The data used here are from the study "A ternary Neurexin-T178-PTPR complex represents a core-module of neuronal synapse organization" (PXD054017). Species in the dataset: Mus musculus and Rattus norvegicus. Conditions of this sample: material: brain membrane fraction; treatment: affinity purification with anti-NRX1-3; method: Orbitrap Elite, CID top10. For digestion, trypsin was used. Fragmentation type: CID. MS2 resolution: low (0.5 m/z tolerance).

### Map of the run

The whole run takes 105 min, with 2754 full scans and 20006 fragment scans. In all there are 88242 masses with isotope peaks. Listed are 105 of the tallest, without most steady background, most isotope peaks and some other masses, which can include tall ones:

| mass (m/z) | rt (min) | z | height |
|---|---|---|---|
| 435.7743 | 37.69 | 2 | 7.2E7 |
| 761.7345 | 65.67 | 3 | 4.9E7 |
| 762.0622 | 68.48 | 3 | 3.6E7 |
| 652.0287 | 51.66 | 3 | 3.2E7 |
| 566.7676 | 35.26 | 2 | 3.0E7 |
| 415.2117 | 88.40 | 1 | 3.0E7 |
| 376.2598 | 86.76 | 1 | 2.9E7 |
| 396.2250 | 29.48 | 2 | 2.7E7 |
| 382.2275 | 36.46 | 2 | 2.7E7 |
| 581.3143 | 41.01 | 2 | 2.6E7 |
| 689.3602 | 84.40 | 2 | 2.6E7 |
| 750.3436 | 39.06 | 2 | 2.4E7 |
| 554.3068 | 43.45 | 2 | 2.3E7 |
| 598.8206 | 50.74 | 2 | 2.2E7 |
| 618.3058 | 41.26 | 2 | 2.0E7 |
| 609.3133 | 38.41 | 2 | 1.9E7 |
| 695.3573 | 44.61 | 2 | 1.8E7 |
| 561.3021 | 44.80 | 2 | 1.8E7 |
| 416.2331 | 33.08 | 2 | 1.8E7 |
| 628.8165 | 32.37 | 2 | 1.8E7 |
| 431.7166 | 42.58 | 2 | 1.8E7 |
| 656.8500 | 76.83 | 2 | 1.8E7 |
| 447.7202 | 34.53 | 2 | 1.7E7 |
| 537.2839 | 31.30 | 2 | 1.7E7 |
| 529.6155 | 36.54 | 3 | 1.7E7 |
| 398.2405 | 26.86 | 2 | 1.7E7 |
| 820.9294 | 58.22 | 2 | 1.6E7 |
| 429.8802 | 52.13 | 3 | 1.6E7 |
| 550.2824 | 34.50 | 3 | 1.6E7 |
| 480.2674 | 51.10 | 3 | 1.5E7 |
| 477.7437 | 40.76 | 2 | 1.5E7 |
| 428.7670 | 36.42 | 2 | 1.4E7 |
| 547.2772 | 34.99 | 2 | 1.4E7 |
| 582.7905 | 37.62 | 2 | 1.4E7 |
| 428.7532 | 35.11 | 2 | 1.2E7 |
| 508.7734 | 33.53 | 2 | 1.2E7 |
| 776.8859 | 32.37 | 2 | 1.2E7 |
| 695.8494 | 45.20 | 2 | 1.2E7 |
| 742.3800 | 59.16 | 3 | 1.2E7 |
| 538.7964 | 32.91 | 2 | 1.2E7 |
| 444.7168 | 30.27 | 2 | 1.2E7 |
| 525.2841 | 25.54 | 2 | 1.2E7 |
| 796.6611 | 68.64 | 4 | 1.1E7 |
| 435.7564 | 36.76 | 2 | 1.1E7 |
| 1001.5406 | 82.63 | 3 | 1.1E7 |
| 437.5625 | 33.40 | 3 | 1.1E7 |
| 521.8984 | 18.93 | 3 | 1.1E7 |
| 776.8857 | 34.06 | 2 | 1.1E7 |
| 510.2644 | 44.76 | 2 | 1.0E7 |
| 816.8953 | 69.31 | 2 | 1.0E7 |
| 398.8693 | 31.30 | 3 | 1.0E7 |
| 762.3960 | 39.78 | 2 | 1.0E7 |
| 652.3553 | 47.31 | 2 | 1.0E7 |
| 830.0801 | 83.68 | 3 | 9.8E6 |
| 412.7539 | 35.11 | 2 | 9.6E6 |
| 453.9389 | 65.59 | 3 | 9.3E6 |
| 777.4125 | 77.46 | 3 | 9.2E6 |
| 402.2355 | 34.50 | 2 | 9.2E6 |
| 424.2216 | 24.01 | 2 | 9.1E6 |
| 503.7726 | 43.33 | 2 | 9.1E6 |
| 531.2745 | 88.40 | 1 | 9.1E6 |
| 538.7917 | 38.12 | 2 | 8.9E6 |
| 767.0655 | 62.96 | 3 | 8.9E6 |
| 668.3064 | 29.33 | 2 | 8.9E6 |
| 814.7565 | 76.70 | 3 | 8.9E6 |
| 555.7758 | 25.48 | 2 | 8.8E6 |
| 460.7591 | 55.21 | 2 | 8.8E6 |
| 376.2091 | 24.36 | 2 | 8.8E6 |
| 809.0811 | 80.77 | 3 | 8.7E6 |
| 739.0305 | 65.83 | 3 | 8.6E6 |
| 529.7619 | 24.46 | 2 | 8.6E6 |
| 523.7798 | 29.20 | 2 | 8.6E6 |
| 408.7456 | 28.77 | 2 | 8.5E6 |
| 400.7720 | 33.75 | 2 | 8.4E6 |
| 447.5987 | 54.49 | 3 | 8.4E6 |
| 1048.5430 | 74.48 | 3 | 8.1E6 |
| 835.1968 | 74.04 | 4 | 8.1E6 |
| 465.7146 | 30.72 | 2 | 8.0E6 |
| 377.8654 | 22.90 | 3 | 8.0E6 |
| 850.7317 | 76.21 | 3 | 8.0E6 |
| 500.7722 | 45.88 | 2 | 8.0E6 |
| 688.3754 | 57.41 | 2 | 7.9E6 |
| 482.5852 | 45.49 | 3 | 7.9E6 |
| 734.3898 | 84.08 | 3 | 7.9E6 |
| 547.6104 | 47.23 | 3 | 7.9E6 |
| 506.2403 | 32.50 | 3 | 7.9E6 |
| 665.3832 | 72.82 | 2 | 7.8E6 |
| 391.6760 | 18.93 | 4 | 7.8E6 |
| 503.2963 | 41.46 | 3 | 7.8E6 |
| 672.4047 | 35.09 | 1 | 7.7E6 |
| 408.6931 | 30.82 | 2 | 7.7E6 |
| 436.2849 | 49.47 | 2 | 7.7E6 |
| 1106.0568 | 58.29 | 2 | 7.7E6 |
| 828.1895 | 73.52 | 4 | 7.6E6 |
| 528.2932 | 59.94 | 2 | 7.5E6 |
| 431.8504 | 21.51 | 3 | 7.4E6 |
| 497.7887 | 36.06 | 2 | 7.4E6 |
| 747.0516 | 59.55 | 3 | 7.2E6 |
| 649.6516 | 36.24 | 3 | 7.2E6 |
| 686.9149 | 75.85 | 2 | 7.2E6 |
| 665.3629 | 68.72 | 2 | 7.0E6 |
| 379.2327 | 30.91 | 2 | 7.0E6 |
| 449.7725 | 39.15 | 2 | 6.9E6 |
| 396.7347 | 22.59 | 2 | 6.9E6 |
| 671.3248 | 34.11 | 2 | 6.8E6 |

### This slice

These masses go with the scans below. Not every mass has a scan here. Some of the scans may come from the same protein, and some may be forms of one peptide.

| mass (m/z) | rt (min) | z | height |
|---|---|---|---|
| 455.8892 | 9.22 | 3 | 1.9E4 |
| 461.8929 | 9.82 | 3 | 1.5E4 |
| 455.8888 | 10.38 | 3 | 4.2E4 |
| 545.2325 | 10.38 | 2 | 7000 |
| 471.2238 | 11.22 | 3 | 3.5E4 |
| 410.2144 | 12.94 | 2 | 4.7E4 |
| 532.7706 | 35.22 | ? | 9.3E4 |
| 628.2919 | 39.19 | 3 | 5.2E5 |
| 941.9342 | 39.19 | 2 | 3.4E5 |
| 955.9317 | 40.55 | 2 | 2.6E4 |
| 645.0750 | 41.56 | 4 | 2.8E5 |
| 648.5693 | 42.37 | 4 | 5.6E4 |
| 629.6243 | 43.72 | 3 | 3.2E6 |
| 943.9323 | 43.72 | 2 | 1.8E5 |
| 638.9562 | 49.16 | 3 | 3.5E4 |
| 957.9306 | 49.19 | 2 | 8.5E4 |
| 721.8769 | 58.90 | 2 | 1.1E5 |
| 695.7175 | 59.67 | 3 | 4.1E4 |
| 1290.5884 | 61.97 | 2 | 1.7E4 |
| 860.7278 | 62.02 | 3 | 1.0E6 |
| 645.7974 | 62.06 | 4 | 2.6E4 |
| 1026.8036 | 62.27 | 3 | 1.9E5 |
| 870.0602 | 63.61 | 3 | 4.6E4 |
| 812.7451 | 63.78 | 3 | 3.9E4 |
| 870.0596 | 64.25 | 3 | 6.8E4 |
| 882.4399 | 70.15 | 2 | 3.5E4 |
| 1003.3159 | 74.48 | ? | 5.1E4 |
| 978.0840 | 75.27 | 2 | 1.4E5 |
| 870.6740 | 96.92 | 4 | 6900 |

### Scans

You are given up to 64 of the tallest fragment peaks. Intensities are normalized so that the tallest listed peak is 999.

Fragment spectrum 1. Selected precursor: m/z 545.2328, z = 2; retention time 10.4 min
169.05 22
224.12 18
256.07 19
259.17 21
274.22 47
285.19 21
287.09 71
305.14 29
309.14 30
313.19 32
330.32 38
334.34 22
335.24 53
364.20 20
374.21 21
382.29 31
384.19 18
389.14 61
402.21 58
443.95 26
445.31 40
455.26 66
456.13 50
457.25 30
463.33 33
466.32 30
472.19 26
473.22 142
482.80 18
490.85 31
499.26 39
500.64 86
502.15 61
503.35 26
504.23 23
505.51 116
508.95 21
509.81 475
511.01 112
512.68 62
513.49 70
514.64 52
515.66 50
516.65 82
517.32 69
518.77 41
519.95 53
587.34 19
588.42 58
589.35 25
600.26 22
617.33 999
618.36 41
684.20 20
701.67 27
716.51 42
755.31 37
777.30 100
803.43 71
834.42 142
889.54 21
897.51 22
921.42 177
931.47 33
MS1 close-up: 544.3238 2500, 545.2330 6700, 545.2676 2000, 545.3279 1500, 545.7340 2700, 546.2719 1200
Interpreted peaks:
335.24 → y2 +C[Carbamidomethyl]R
463.33 → y3 +Q
617.33 → y5 +PG
777.30 → y6 +C[Carbamidomethyl]
834.42 → y7 +G
921.42 → y8 +S
509.81 → y9^2 +P
169.05 → b2 +AP
256.07 → b3 +S
313.19 → b4 +G
473.22 → b5 +C[Carbamidomethyl]
755.31 → b8 +PGQ
600.26 → y5-NH3
455.26 → b5-H2O
285.19 → a4
618.36 → y5 M+1
Top candidate: APSGC[Carbamidomethyl]PGQC[Carbamidomethyl]R, 99%
From: Leucine-rich repeat transmembrane neuronal protein 1 (Lrrtm1, Q8K377)

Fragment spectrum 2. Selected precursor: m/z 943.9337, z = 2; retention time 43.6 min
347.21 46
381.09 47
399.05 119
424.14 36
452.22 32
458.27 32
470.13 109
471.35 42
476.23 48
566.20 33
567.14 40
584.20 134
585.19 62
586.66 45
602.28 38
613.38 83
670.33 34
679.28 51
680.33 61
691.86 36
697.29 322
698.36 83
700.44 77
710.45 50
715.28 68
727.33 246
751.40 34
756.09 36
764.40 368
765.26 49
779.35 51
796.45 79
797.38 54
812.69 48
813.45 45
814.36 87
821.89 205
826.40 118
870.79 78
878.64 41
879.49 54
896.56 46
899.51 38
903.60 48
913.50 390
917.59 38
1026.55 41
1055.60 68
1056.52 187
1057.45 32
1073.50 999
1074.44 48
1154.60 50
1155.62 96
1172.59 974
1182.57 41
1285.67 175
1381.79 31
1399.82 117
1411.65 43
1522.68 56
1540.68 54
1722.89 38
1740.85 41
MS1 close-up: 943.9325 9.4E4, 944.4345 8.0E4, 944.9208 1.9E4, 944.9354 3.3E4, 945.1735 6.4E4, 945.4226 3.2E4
Interpreted peaks:
347.21 → y3 +SLK
476.23 → y4 +E
613.38 → y5 +H
727.33 → y6 +N
826.40 → y7 +V
913.50 → y8 +S
1073.50 → y9 +C[Carbamidomethyl]
1172.59 → y10 +V
1285.67 → y11 +I
1399.82 → y12 +N
700.44 → y12^2
764.40 → y14^2 +GA
821.89 → y15^2 +D
879.49 → y16^2 +D
602.28 → b6
715.28 → b7 +I
814.36 → b8 +V
1411.65 → b13
1540.68 → b14 +E
458.27 → y4-H2O
710.45 → y6-NH3
1055.60 → y9-H2O
1056.52 → y9-NH3
1154.60 → y10-H2O
1155.62 → y10-NH3
1381.79 → y12-H2O
399.05 → b4-H2O
470.13 → b5-H2O
584.20 → b6-H2O
697.29 → b7-H2O
796.45 → b8-H2O
1522.68 → b14-H2O
1722.89 → b16-H2O
1057.45 → y9-NH3 M+1
1074.44 → y9 M+1
Top candidate: EDDGANIVC[Carbamidomethyl]SVNHESLK, 99%
From: Cell adhesion molecule 3 (Cadm3, Q99N28)

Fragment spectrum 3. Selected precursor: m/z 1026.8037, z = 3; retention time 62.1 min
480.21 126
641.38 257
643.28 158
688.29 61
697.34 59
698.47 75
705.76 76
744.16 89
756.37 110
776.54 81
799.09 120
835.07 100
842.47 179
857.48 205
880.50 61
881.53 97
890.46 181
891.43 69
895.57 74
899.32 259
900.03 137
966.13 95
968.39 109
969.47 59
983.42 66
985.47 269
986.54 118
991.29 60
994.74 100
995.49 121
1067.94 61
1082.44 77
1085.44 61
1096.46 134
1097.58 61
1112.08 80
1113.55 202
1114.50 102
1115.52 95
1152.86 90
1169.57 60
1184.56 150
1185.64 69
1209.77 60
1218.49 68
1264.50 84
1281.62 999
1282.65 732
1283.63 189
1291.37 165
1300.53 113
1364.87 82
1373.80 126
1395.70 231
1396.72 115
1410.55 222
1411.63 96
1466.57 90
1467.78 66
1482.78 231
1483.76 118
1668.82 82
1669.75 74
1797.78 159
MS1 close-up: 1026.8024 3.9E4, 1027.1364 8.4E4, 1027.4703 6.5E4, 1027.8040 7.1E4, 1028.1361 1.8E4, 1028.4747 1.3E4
Interpreted peaks:
480.21 → y4
643.28 → y5 +Y
756.37 → y6 +L
857.48 → y7 +T
985.47 → y8 +Q
1113.55 → y9 +Q
1184.56 → y10 +A
1281.62 → y11 +P
641.38 → y11^2
1395.70 → y12 +N
698.47 → y12^2
1482.78 → y13 +S
1668.82 → y14 +W
835.07 → y14^2
880.50 → b7
995.49 → b8 +D
1082.44 → b9 +S
1169.57 → b10 +S
1410.55 → b12 +LQ
705.76 → b12^2
799.09 → b13^2 +W
842.47 → b14^2 +S
1797.78 → b15 +N
983.42 → b17^2 +PA
1218.49 → b21^2
1300.53 → b22^2 +Y
1373.80 → b23^2 +F
1466.57 → b25^2 +GE
968.39 → y8-NH3
1096.46 → y9-NH3
1264.50 → b11-H2O
1209.77 → b21-H2O^2
899.32 → b15^2 or y15^2
969.47 → y8-NH3 M+1
986.54 → y8 M+1
1097.58 → y9-NH3 M+1
1114.50 → y9 M+1
1185.64 → y10 M+1
1282.65 → y11 M+1
1396.72 → y12 M+1
1411.63 → b12 M+1
1483.76 → y13 M+1
1669.75 → y14 M+1
Top candidate: C[Pyro-carbamidomethyl]QVKDHEDSSLQWSNPAQQTLYFGEK, 80%
From: Cell adhesion molecule 3 (Cadm3, Q99N28), if the peptide is right

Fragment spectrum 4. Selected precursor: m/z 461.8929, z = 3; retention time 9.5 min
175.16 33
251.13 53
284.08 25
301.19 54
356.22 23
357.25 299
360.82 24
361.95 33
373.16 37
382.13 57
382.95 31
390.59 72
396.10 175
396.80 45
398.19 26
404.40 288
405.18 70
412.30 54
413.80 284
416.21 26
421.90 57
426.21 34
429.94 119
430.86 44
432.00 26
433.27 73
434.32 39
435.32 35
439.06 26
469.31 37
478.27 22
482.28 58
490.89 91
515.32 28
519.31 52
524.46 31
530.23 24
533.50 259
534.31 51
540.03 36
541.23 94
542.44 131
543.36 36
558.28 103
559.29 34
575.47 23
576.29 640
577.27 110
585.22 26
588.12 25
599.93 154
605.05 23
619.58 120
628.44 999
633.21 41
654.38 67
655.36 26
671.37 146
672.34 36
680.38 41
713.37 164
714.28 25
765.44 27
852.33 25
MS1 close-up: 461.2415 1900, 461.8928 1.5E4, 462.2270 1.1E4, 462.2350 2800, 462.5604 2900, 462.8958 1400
Interpreted peaks:
175.16 → y1 +R
404.40 → y3 +QT
519.31 → y4 +D
576.29 → y5 +G
713.37 → y6 +H
357.25 → y6^2
413.80 → y7^2 +L
478.27 → y8^2 +E
542.44 → y9^2 +Q
599.93 → y10^2 +D
628.44 → y11^2 +G
301.19 → b3 +KGD
558.28 → b5 +QE
671.37 → b6 +L
433.27 → b8^2 +HG
490.89 → b9^2 +D
533.50 → y9-H2O^2
541.23 → b5-NH3
577.27 → y5 M+1
672.34 → b6 M+1
714.28 → y6 M+1
Top candidate: KGDQELHGDQTR, 99%
From: Cell adhesion molecule 3 (Cadm3, Q99N28)

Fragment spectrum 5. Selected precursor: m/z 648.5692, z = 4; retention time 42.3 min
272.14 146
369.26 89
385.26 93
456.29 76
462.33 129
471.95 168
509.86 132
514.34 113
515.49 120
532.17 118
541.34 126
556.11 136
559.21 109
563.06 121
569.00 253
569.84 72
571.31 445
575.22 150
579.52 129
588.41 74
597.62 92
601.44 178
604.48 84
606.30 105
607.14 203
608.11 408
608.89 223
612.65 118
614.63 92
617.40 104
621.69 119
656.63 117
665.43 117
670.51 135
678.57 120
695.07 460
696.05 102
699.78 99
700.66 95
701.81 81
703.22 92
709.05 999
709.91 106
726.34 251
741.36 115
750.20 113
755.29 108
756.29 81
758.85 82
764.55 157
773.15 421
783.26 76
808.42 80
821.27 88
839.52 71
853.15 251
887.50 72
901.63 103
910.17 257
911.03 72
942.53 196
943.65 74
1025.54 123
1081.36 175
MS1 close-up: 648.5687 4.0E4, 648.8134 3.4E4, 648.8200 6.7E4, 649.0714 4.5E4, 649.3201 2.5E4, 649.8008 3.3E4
Interpreted peaks:
462.33 → y3 +TWR
575.22 → y4 +L
703.22 → y5 +Q
942.53 → y8 +PAA
471.95 → y8^2
608.11 → y11^2 +GSK
665.43 → y12^2 +S[Formyl]
709.05 → y13^2 +S
773.15 → y14^2 +Q
853.15 → y15^2 +C[Carbamidomethyl]
910.17 → y16^2 +N
678.57 → y18^3 +TL
559.21 → b5
887.50 → b8 +TLN
588.41 → b10^2 +C[Carbamidomethyl]Q
755.29 → b7-H2O
943.65 → y8 M+1
Top candidate: EKETATLNC[Carbamidomethyl]QSS[Formyl]GSKPAAQLTWR, 45%; else EKETATLNC[Carbamidomethyl]QSSGS[Formyl]KPAAQLTWR, 30%; else EKETATLNC[Carbamidomethyl]QS[Formyl]SGSKPAAQLTWR, 10%
From: Cell adhesion molecule 3 (Cadm3, Q99N28)

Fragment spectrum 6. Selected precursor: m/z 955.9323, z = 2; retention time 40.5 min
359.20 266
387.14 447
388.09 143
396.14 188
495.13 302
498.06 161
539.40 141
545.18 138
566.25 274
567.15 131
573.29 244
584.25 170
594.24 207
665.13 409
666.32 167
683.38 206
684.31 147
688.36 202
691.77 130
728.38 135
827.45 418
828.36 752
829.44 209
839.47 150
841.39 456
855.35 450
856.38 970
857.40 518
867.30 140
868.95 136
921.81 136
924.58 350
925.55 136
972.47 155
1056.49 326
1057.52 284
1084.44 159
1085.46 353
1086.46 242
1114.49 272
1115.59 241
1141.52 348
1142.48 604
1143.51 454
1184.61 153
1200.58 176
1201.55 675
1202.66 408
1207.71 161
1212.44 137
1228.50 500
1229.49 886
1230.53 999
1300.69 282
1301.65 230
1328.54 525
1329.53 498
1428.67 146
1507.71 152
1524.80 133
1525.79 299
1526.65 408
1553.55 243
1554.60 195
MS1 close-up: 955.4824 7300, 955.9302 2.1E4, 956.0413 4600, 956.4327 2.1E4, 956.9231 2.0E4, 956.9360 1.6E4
Interpreted peaks:
387.14 → y3 +PS[Formyl]R
573.29 → y5 +GE
855.35 → y8 +PAN
1084.44 → y10 +ND
1141.52 → y11 +G
1228.50 → y12 +S
584.25 → b5
683.38 → b6 +V
827.45 → b8 +SG
1056.49 → b10 +ND
1524.80 → b15
566.25 → b5-H2O
1507.71 → b15-NH3
388.09 → y3 M+1
567.15 → b5-H2O M+1
Top candidate: ASYYVVSGNDPANGEPS[Formyl]R, 40%
From: Microtubule-associated protein 1A (Map1a, Q9QYR6), if the peptide is right

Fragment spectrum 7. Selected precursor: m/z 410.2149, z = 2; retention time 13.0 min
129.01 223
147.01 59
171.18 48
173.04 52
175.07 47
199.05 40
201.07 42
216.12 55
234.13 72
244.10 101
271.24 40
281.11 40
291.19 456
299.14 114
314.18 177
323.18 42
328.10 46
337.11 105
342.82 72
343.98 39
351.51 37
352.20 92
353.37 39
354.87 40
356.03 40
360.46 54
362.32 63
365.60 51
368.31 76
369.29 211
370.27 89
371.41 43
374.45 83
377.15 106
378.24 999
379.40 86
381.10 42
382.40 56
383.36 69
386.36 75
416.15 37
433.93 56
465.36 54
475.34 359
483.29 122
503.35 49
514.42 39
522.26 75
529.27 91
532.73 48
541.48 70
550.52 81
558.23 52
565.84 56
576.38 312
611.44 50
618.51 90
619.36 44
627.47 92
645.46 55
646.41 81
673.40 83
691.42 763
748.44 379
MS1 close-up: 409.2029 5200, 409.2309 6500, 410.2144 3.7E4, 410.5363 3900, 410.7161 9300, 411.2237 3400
Interpreted peaks:
234.13 → y2 +SK
291.19 → y3 +G
475.34 → y5 +AL
576.38 → y6 +T
691.42 → y7 +S[Formyl]
748.44 → y8 +G
244.10 → b3 +AGS[Formyl]
416.15 → b5 +TA
529.27 → b6 +L
673.40 → b8 +GS
386.36 → y4-H2O
Top candidate: AGS[Formyl]TALGSK, 90%
From: Microtubule-associated protein 1A (Map1a, Q9QYR6)

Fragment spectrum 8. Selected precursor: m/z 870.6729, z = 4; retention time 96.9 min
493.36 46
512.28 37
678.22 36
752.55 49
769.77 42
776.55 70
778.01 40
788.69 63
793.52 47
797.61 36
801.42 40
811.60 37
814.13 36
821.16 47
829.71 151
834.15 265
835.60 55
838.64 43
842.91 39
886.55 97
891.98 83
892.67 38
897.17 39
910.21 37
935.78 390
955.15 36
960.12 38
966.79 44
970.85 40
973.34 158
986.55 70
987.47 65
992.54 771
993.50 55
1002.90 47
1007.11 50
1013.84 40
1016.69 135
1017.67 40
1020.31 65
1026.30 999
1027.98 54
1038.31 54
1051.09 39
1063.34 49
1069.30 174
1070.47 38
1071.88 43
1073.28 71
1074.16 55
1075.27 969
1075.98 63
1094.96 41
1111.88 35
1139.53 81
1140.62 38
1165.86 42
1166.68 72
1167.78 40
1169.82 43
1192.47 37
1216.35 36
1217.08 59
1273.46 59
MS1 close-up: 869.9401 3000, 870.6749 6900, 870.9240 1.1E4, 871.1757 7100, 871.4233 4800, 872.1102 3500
Interpreted peaks:
493.36 → y4
793.52 → y7 +QGD
1139.53 → y10 +C[Carbamidomethyl]SV
1016.69 → y17^2
1166.68 → y19^2 +WL
1217.08 → y20^2 +T
992.54 → y25^3
1026.30 → y26^3 +T
1075.27 → y27^3 +F
886.55 → y22-NH3^3 or y22-H2O^3
935.78 → y16^2 or y23^3
1069.30 → b28^3 or y27-H2O^3
1140.62 → y10 M+1
Top candidate: AGQFTGLMQLTWLYLDHN[Deamidated]HIC[Carbamidomethyl]SVQGDAFQK, 70%; else AGQFTGLMQLTWLYLDHNHIC[Carbamidomethyl]SVQGDAFQK isolated at M+1, 10%
From: Leucine-rich repeat transmembrane neuronal protein 1 (Lrrtm1, Q8K377), if the peptide is right

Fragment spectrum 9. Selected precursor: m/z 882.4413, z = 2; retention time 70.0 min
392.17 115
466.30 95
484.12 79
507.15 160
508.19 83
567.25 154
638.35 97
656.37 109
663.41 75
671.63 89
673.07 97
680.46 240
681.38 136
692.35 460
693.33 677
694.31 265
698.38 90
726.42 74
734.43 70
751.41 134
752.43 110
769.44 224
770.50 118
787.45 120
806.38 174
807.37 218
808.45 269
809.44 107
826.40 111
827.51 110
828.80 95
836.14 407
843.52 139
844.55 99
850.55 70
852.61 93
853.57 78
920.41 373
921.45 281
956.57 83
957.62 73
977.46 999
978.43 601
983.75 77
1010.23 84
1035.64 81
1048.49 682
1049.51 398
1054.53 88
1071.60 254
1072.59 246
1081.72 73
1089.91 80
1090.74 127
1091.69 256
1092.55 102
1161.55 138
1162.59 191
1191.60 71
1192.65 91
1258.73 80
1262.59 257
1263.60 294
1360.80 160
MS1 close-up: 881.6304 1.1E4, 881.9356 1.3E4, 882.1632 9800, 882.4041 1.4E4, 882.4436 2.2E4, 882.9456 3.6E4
Interpreted peaks:
392.17 → y3 +C[Carbamidomethyl]GR
507.15 → y4 +D
693.33 → y5 +W
806.38 → y6 +L
920.41 → y7 +N
977.46 → y8 +G
1048.49 → y9 +A
1161.55 → y10 +L
1262.59 → y11 +T
787.45 → b8
1071.60 → b11 +GNL
698.38 → b7-H2O
769.44 → b8-H2O
826.40 → b9-H2O
1054.53 → b11-NH3
694.31 → y5 M+1
770.50 → b8-H2O M+1
921.45 → y7 M+1
978.43 → y8 M+1
1049.51 → y9 M+1
Top candidate: SLTSITLAGNLWDC[Carbamidomethyl]GR, 99%
From: Leucine-rich repeat transmembrane neuronal protein 1 (Lrrtm1, Q8K377)

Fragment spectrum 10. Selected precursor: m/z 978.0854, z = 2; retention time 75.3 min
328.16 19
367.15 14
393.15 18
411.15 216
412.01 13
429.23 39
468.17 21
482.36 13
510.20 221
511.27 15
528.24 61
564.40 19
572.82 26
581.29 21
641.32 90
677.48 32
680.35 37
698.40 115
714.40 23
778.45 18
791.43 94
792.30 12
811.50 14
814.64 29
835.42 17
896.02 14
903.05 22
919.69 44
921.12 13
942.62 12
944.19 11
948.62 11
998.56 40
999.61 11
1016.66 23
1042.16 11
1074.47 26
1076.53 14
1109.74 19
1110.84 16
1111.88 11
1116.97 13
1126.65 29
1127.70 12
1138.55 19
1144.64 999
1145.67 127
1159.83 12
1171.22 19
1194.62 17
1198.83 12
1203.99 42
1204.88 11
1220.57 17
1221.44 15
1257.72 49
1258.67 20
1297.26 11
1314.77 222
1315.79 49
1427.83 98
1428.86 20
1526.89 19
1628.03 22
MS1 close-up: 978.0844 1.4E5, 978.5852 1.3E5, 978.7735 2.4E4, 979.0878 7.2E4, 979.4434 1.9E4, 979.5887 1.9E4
Interpreted peaks:
367.15 → y3 +GYK
468.17 → y4 +T
581.29 → y5 +I
791.43 → y7 +PI
919.69 → y8 +K
1144.64 → y10 +PQ
572.82 → y10^2
1257.72 → y11 +I
1314.77 → y12 +G
1427.83 → y13 +L
714.40 → y13^2
429.23 → b4
528.24 → b5 +V
641.32 → b6 +L
698.40 → b7 +G
677.48 → y6-NH3
1126.65 → y10-H2O
411.15 → b4-H2O
510.20 → b5-H2O
680.35 → b7-H2O
412.01 → b4-H2O M+1
511.27 → b5-H2O M+1
792.30 → y7 M+1
1145.67 → y10 M+1
1258.67 → y11 M+1
1315.79 → y12 M+1
1428.86 → y13 M+1
Top candidate: [Formyl]-SLVTVLGIPQKPIITGYK, 75%; else S[Formyl]LVTVLGIPQKPIITGYK, 10%
From: Cell adhesion molecule 3 (Cadm3, Q99N28)

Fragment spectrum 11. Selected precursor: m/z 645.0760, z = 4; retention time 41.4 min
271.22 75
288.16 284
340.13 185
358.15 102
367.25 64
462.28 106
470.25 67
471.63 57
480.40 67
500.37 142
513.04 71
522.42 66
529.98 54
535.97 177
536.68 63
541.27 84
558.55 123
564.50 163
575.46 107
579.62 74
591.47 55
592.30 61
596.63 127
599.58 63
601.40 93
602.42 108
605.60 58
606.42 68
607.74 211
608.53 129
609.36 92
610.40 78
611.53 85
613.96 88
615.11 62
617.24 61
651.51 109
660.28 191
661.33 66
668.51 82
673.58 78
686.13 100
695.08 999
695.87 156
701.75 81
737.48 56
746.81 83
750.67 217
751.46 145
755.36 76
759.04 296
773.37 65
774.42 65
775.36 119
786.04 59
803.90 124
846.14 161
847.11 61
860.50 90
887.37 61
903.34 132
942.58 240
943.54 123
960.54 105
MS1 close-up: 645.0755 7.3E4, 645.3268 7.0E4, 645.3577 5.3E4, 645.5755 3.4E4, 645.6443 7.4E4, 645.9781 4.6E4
Interpreted peaks:
462.28 → y3 +TWR
575.46 → y4 +L
288.16 → y4^2
942.58 → y8
535.97 → y9^2 +K
607.74 → y11^2 +GS
651.51 → y12^2 +S
695.08 → y13^2 +S
759.04 → y14^2 +Q
846.14 → y15^2 +C[Propionamide]
564.50 → y15^3
903.34 → y16^2 +N
660.28 → b6
773.37 → b7 +L
887.37 → b8 +N
470.25 → b4-H2O
541.27 → b5-H2O
755.36 → b7-H2O
661.33 → b6 M+1
943.54 → y8 M+1
Top candidate: EKETATLNC[Propionamide]QSSGSKPAAQLTWR, 75%
From: Cell adhesion molecule 3 (Cadm3, Q99N28), if the peptide is right

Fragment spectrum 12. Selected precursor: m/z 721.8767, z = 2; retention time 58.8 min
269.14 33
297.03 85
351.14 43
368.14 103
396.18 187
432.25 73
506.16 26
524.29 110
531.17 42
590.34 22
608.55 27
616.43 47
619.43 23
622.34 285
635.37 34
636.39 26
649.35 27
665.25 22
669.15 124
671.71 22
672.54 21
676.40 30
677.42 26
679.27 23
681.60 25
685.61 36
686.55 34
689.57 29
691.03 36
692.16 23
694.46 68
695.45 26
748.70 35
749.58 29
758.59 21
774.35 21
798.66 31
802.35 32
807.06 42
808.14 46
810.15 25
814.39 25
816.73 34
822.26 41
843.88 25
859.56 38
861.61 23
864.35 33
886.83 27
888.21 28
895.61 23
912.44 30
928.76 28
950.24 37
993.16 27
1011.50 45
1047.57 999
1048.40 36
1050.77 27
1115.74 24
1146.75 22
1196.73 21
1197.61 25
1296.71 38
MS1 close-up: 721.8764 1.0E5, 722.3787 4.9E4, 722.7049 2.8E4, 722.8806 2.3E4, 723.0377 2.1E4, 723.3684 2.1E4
Interpreted peaks:
432.25 → y3 +WVK
531.17 → y4 +V
694.46 → y5 +Y
1047.57 → y8 +PQQ
524.29 → y8^2
1146.75 → y9 +V
622.34 → y10^2 +P
297.03 → b3 +[Formyl]-GNP
396.18 → b4 +V
912.44 → b8
1011.50 → b9 +V
1197.61 → b10 +W
1296.71 → b11 +V
676.40 → y5-H2O
269.14 → a3
368.14 → a4
695.45 → y5 M+1
1048.40 → y8 M+1
Top candidate: [Formyl]-GNPVPQQYVWVK, 85%
From: Cell adhesion molecule 3 (Cadm3, Q99N28)

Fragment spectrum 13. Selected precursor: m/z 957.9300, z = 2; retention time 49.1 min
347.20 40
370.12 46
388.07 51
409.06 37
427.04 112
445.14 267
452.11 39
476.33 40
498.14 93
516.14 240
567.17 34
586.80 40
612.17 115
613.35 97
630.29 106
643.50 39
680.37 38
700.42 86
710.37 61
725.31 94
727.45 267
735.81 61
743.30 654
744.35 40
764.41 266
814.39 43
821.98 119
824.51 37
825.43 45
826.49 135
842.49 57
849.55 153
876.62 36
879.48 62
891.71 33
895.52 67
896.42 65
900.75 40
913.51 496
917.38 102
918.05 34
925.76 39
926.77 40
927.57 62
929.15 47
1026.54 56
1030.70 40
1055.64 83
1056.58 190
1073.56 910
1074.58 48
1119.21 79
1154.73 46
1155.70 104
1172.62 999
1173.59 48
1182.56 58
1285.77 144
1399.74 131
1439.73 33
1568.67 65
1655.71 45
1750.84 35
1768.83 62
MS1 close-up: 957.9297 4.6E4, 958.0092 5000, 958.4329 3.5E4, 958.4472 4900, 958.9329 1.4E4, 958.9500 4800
Relative to scan 2, the neutral mass is about 27.99 Da heavier. Shared peaks include that scan's y9, y10, y11, y12, y12^2, y14^2, y15^2 and y16^2. Shifted by that mass: that scan's b6 to 630.29, b7 to 743.30, b8 to 842.49, b13 to 1439.73, b14 to 1568.67.
Interpreted peaks:
347.20 → y3 +SLK
476.33 → y4 +E
613.35 → y5 +H
727.45 → y6 +N
826.49 → y7 +V
913.51 → y8 +S
1073.56 → y9 +C[Carbamidomethyl]
1172.62 → y10 +V
586.80 → y10^2
1285.77 → y11 +I
643.50 → y11^2
1399.74 → y12 +N
700.42 → y12^2
735.81 → y13^2 +A
764.41 → y14^2 +G
821.98 → y15^2 +D
879.48 → y16^2 +D
388.07 → b3 +[Formyl]-EDD
445.14 → b4 +G
516.14 → b5 +A
630.29 → b6 +N
743.30 → b7 +I
842.49 → b8 +V
1439.73 → b13
1568.67 → b14 +E
1655.71 → b15 +S
1768.83 → b16 +L
710.37 → y6-NH3
895.52 → y8-H2O
1056.58 → y9-NH3
1154.73 → y10-H2O
370.12 → b3-H2O
427.04 → b4-H2O
498.14 → b5-H2O
612.17 → b6-H2O
725.31 → b7-H2O
824.51 → b8-H2O
825.43 → b8-NH3
1750.84 → b16-H2O
814.39 → a8
744.35 → b7 M+1
1074.58 → y9 M+1
1173.59 → y10 M+1
Top candidate: [Formyl]-EDDGANIVC[Carbamidomethyl]SVNHESLK, 90%
From: Cell adhesion molecule 3 (Cadm3, Q99N28)

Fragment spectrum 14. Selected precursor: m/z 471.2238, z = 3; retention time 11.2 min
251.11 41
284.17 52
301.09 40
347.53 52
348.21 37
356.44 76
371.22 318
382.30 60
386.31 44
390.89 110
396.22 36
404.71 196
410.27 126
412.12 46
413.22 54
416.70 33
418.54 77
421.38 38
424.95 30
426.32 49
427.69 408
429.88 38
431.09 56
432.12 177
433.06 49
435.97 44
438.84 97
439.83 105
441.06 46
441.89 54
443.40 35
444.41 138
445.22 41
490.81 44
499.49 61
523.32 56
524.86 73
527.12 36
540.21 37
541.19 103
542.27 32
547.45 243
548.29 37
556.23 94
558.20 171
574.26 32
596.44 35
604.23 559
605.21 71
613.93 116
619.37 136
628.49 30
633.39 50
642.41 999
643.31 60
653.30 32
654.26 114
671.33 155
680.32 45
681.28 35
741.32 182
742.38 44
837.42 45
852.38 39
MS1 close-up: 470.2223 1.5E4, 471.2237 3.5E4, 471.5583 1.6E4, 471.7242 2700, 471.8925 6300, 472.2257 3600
Relative to scan 4, the neutral mass is about 27.99 Da heavier. Recurring here: scan 4's b3, b5, b6 and b9^2. Shifted by that mass, divided by the ion's charge: that scan's y3 to 432.12, y5 to 604.23, y6 to 741.32, y6^2 to 371.22, y7^2 to 427.69.
Interpreted peaks:
432.12 → y3 +QT[Formyl]R
604.23 → y5 +GD
741.32 → y6 +H
371.22 → y6^2
427.69 → y7^2 +L
556.23 → y9^2 +QE
613.93 → y10^2 +D
642.41 → y11^2 +G
301.09 → b3 +KGD
558.20 → b5 +QE
671.33 → b6 +L
404.71 → b7^2 +H
490.81 → b9^2 +GD
619.37 → b11^2 +QT[Formyl]
412.12 → b4-NH3
540.21 → b5-H2O
541.19 → b5-NH3
654.26 → b6-NH3
433.06 → y3 M+1
542.27 → b5-NH3 M+1
605.21 → y5 M+1
742.38 → y6 M+1
Top candidate: KGDQELHGDQT[Formyl]R, 85%
From: Cell adhesion molecule 3 (Cadm3, Q99N28)

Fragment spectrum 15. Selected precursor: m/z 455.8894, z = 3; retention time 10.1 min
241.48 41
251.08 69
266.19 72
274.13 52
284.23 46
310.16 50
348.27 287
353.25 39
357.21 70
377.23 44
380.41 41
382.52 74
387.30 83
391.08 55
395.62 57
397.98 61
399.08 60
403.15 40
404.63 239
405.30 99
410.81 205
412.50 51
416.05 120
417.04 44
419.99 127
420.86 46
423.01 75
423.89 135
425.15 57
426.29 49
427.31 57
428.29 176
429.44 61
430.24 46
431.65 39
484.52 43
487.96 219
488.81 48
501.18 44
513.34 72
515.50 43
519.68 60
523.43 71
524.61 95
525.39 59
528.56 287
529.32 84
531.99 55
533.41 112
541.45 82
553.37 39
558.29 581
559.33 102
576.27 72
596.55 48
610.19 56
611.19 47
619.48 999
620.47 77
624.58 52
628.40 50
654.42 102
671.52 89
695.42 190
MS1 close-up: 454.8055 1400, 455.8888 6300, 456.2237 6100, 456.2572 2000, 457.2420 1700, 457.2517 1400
Interpreted peaks: none
Top candidate: no peptide assigned

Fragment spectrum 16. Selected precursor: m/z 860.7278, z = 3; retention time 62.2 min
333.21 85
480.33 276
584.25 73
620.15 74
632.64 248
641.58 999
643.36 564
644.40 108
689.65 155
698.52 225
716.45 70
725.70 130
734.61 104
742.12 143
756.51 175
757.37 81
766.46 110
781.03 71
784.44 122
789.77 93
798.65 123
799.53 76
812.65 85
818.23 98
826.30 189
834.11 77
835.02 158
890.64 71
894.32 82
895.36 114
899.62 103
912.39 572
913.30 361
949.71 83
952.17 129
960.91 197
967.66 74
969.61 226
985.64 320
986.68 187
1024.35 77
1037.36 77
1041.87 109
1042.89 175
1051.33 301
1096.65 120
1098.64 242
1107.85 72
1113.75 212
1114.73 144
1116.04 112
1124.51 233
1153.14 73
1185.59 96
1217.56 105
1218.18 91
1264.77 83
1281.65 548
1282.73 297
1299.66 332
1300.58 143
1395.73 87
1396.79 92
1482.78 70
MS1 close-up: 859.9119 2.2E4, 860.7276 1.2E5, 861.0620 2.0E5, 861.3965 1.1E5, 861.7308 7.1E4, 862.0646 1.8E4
Interpreted peaks:
333.21 → y3 +GEK
480.33 → y4 +F
643.36 → y5 +Y
756.51 → y6 +L
985.64 → y8 +QT
1113.75 → y9 +Q
1281.65 → y11 +PA
641.58 → y11^2
1395.73 → y12 +N
698.52 → y12^2
1482.78 → y13 +S
742.12 → y13^2
835.02 → y14^2 +W
1042.89 → y18^2
584.25 → b5
784.44 → b7 +SL
912.39 → b8 +Q
1098.64 → b9 +W
1185.59 → b10 +S
1299.66 → b11 +N
1396.79 → b12 +P
734.61 → b13^2 +A
798.65 → b14^2 +Q
969.61 → b17^2 +QTL
1051.33 → b18^2 +Y
1124.51 → b19^2 +F
1153.14 → b20^2 +G
1217.56 → b21^2 +E
967.66 → y8-H2O
1096.65 → y9-NH3
1264.77 → y11-NH3
632.64 → y11-H2O^2
766.46 → b7-H2O
895.36 → b8-NH3
644.40 → y5 M+1
757.37 → y6 M+1
913.30 → b8 M+1
986.68 → y8 M+1
1114.73 → y9 M+1
1282.73 → y11 M+1
1300.58 → b11 M+1
Top candidate: DHEDSSLQWSNPAQQTLYFGEK, 99%
From: Cell adhesion molecule 3 (Cadm3, Q99N28)

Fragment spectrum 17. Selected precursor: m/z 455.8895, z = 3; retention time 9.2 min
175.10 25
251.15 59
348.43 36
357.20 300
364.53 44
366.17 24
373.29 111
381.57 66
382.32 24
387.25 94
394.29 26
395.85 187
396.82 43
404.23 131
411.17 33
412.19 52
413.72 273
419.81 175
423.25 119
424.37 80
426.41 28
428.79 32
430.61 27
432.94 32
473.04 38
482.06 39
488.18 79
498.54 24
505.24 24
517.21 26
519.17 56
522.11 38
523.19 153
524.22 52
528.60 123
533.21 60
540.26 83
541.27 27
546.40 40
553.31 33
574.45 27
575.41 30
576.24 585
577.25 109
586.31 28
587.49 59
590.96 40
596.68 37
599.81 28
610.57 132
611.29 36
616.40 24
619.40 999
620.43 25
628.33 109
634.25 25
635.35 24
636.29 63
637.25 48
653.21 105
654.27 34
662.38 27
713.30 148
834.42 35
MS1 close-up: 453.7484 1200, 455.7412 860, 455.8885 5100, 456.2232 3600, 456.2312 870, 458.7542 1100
Interpreted peaks: none
Top candidate: no peptide assigned

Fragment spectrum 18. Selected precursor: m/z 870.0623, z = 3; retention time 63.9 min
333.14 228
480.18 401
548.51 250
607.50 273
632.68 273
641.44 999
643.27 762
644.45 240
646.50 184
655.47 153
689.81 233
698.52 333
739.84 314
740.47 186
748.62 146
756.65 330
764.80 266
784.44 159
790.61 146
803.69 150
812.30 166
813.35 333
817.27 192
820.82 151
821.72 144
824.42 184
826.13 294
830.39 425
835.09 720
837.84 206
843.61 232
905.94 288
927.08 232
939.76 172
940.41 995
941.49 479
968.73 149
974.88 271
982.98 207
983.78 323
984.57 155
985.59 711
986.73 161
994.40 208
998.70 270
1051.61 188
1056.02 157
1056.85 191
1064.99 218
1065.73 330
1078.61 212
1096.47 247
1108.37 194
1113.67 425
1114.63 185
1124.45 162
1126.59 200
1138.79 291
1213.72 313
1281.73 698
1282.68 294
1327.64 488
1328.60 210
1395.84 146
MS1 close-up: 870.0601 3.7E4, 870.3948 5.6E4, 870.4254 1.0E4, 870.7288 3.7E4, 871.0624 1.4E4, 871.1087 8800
Interpreted peaks:
333.14 → y3 +GEK
480.18 → y4 +F
643.27 → y5 +Y
756.65 → y6 +L
985.59 → y8 +QT
1113.67 → y9 +Q
1281.73 → y11 +PA
641.44 → y11^2
1395.84 → y12 +N
698.52 → y12^2
835.09 → y14^2 +WS
1056.85 → y18^2
940.41 → b8
1126.59 → b9 +W
607.50 → b10^2 +S
1327.64 → b11 +N
748.62 → b13^2 +PA
927.08 → b16^2 +QQT
983.78 → b17^2 +L
1064.99 → b18^2 +Y
1138.79 → b19^2 +F
655.47 → b11-H2O^2
812.30 → b7 or b14^2
644.45 → y5 M+1
941.49 → b8 M+1
986.73 → y8 M+1
1114.63 → y9 M+1
1282.68 → y11 M+1
1328.60 → b11 M+1
Top candidate: DHEDS[Formyl]SLQWSNPAQQTLYFGEK, 40%; else DHEDSS[Formyl]LQWSNPAQQTLYFGEK, 30%; else [Formyl]-DHEDSSLQWSNPAQQTLYFGEK, 15%
From: Cell adhesion molecule 3 (Cadm3, Q99N28)

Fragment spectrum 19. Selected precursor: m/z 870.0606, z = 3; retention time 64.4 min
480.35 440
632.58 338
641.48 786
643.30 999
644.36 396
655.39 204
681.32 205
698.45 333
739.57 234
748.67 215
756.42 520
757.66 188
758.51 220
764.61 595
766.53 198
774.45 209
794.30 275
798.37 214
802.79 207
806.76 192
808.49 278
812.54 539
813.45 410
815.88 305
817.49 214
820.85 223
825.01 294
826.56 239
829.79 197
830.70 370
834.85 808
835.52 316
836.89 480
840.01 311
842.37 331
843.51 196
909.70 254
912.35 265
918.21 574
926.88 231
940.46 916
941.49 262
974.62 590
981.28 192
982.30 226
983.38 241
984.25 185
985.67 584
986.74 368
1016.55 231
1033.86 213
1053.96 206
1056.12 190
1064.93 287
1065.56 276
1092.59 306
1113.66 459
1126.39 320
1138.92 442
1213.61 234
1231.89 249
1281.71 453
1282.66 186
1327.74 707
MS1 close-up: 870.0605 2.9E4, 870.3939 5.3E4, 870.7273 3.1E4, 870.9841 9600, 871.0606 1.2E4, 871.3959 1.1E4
Interpreted peaks:
480.35 → y4
643.30 → y5 +Y
756.42 → y6 +L
985.67 → y8 +QT
1113.66 → y9 +Q
1281.71 → y11 +PA
641.48 → y11^2
698.45 → y12^2 +N
834.85 → y14^2 +WS
940.46 → b8
1126.39 → b9 +W
1213.61 → b10 +S
1327.74 → b11 +N
748.67 → b13^2 +PA
926.88 → b16^2 +QQT
983.38 → b17^2 +L
1064.93 → b18^2 +Y
1138.92 → b19^2 +F
1231.89 → b21^2 +GE
681.32 → b6-H2O
794.30 → b7-H2O
655.39 → b11-H2O^2
739.57 → b13-H2O^2 or y6-NH3
812.54 → b14^2 or b7
644.36 → y5 M+1
941.49 → b8 M+1
986.74 → y8 M+1
1282.66 → y11 M+1
Top candidate: DHEDSS[Formyl]LQWSNPAQQTLYFGEK, 30%; else DHEDS[Formyl]SLQWSNPAQQTLYFGEK, 30%; else [Formyl]-DHEDSSLQWSNPAQQTLYFGEK, 25%
From: Cell adhesion molecule 3 (Cadm3, Q99N28)

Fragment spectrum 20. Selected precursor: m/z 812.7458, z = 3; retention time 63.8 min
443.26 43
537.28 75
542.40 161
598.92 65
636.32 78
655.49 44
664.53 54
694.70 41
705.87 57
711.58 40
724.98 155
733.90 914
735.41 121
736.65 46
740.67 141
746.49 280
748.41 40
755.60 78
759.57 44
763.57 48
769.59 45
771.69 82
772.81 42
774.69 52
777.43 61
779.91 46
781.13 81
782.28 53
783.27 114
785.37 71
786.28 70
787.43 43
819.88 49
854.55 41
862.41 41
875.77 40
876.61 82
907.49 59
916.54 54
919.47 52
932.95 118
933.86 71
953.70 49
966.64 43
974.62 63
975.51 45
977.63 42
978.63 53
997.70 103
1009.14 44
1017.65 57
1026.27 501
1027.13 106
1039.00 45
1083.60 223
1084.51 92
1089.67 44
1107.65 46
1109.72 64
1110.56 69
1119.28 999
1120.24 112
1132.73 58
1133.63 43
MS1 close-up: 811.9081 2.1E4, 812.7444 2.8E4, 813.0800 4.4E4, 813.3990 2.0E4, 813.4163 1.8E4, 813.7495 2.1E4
Interpreted peaks: none
Top candidate: unidentified

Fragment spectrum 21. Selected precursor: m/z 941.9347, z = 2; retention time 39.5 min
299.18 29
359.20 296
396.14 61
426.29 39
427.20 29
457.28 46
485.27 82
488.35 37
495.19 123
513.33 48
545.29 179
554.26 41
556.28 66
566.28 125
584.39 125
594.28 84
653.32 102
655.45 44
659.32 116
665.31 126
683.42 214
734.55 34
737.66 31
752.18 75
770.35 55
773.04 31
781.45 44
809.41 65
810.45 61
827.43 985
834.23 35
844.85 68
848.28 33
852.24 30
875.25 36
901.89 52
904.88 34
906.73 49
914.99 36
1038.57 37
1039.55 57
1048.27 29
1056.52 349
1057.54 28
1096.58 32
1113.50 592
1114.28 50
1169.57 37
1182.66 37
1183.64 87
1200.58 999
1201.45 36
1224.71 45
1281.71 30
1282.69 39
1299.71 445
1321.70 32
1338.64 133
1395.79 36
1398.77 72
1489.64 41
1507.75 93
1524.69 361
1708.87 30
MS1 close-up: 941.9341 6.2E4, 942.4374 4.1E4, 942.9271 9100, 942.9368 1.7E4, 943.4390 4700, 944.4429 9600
Interpreted peaks:
359.20 → y3 +PSR
488.35 → y4 +E
545.29 → y5 +G
659.32 → y6 +N
1056.52 → y10
1113.50 → y11 +G
1200.58 → y12 +S
1299.71 → y13 +V
1398.77 → y14 +V
781.45 → y15^2 +Y
485.27 → b4
584.39 → b5 +V
683.42 → b6 +V
770.35 → b7 +S
1224.71 → b12
1338.64 → b13 +N
1395.79 → b14 +G
1524.69 → b15 +E
1708.87 → b17 +PS
1096.58 → y11-NH3
1182.66 → y12-H2O
1183.64 → y12-NH3
1281.71 → y13-H2O
1282.69 → y13-NH3
566.28 → b5-H2O
665.31 → b6-H2O
1321.70 → b13-NH3
1507.75 → b15-NH3
457.28 → a4
556.28 → a5
655.45 → a6
827.43 → y8 or b8
1057.54 → y10 M+1
1201.45 → y12 M+1
Top candidate: ASYYVVSGNDPANGEPSR, 99%
From: Microtubule-associated protein 1A (Map1a, Q9QYR6)

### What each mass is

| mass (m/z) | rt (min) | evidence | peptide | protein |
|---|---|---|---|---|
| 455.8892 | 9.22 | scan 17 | unknown | - |
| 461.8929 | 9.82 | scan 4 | KGDQELHGDQTR | Cadm3 |
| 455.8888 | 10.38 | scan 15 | unknown | - |
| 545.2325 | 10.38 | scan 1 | APSGC[Carbamidomethyl]PGQC[Carbamidomethyl]R | Lrrtm1 |
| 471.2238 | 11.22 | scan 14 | KGDQELHGDQT[Formyl]R | Cadm3 |
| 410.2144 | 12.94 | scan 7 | AGS[Formyl]TALGSK | Map1a |
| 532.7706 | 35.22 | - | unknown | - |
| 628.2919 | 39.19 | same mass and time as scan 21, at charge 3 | ASYYVVSGNDPANGEPSR | Map1a |
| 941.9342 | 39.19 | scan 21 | ASYYVVSGNDPANGEPSR | Map1a |
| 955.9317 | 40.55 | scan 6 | ASYYVVSGNDPANGEPS[Formyl]R (only a guess) | Map1a, if the peptide is right |
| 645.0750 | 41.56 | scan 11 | EKETATLNC[Propionamide]QSSGSKPAAQLTWR (uncertain) | Cadm3, if the peptide is right |
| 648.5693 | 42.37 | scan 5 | EKETATLNC[Carbamidomethyl]QSS[Formyl]GSKPAAQLTWR (site uncertain) | Cadm3 |
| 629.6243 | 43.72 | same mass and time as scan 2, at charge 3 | EDDGANIVC[Carbamidomethyl]SVNHESLK | Cadm3 |
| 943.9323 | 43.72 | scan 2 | EDDGANIVC[Carbamidomethyl]SVNHESLK | Cadm3 |
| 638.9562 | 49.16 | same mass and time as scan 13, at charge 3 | [Formyl]-EDDGANIVC[Carbamidomethyl]SVNHESLK | Cadm3 |
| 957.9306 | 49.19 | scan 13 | [Formyl]-EDDGANIVC[Carbamidomethyl]SVNHESLK | Cadm3 |
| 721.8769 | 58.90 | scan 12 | [Formyl]-GNPVPQQYVWVK | Cadm3 |
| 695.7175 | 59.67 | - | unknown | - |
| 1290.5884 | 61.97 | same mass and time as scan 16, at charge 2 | DHEDSSLQWSNPAQQTLYFGEK | Cadm3 |
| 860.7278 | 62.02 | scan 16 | DHEDSSLQWSNPAQQTLYFGEK | Cadm3 |
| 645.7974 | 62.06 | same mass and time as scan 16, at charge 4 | DHEDSSLQWSNPAQQTLYFGEK | Cadm3 |
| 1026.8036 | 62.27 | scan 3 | C[Pyro-carbamidomethyl]QVKDHEDSSLQWSNPAQQTLYFGEK (uncertain) | Cadm3, if the peptide is right |
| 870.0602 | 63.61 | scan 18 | DHEDS[Formyl]SLQWSNPAQQTLYFGEK (site uncertain) | Cadm3 |
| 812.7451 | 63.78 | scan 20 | unknown | - |
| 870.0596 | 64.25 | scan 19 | DHEDSS[Formyl]LQWSNPAQQTLYFGEK (site uncertain) | Cadm3 |
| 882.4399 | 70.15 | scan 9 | SLTSITLAGNLWDC[Carbamidomethyl]GR | Lrrtm1 |
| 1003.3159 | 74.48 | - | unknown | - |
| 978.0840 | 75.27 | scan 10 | [Formyl]-SLVTVLGIPQKPIITGYK (site uncertain) | Cadm3 |
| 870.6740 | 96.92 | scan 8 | AGQFTGLMQLTWLYLDHN[Deamidated]HIC[Carbamidomethyl]SVQGDAFQK (uncertain) | Lrrtm1, if the peptide is right |

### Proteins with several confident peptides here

- Scans 1 and 9: 2 peptides of Leucine-rich repeat transmembrane neuronal protein 1 (Lrrtm1, Q8K377). These scans cover residues 35-44 and 305-320 of its 522 residues. Scan 8 may belong here too.
- Scans 2, 4, 5, 10, 12, 13, 14, 16, 18 and 19: 6 peptides of Cell adhesion molecule 3 (Cadm3, Q99N28). These scans cover residues 52-73, 120-137, 142-176, 199-215 and 256-267 of its 396 residues. Scans 3 and 11 may belong here too.
- Scans 7 and 21: 2 peptides of Microtubule-associated protein 1A (Map1a, Q9QYR6). These scans cover residues 2649-2657 and 2690-2707 of its 2776 residues. Scan 6 may belong here too.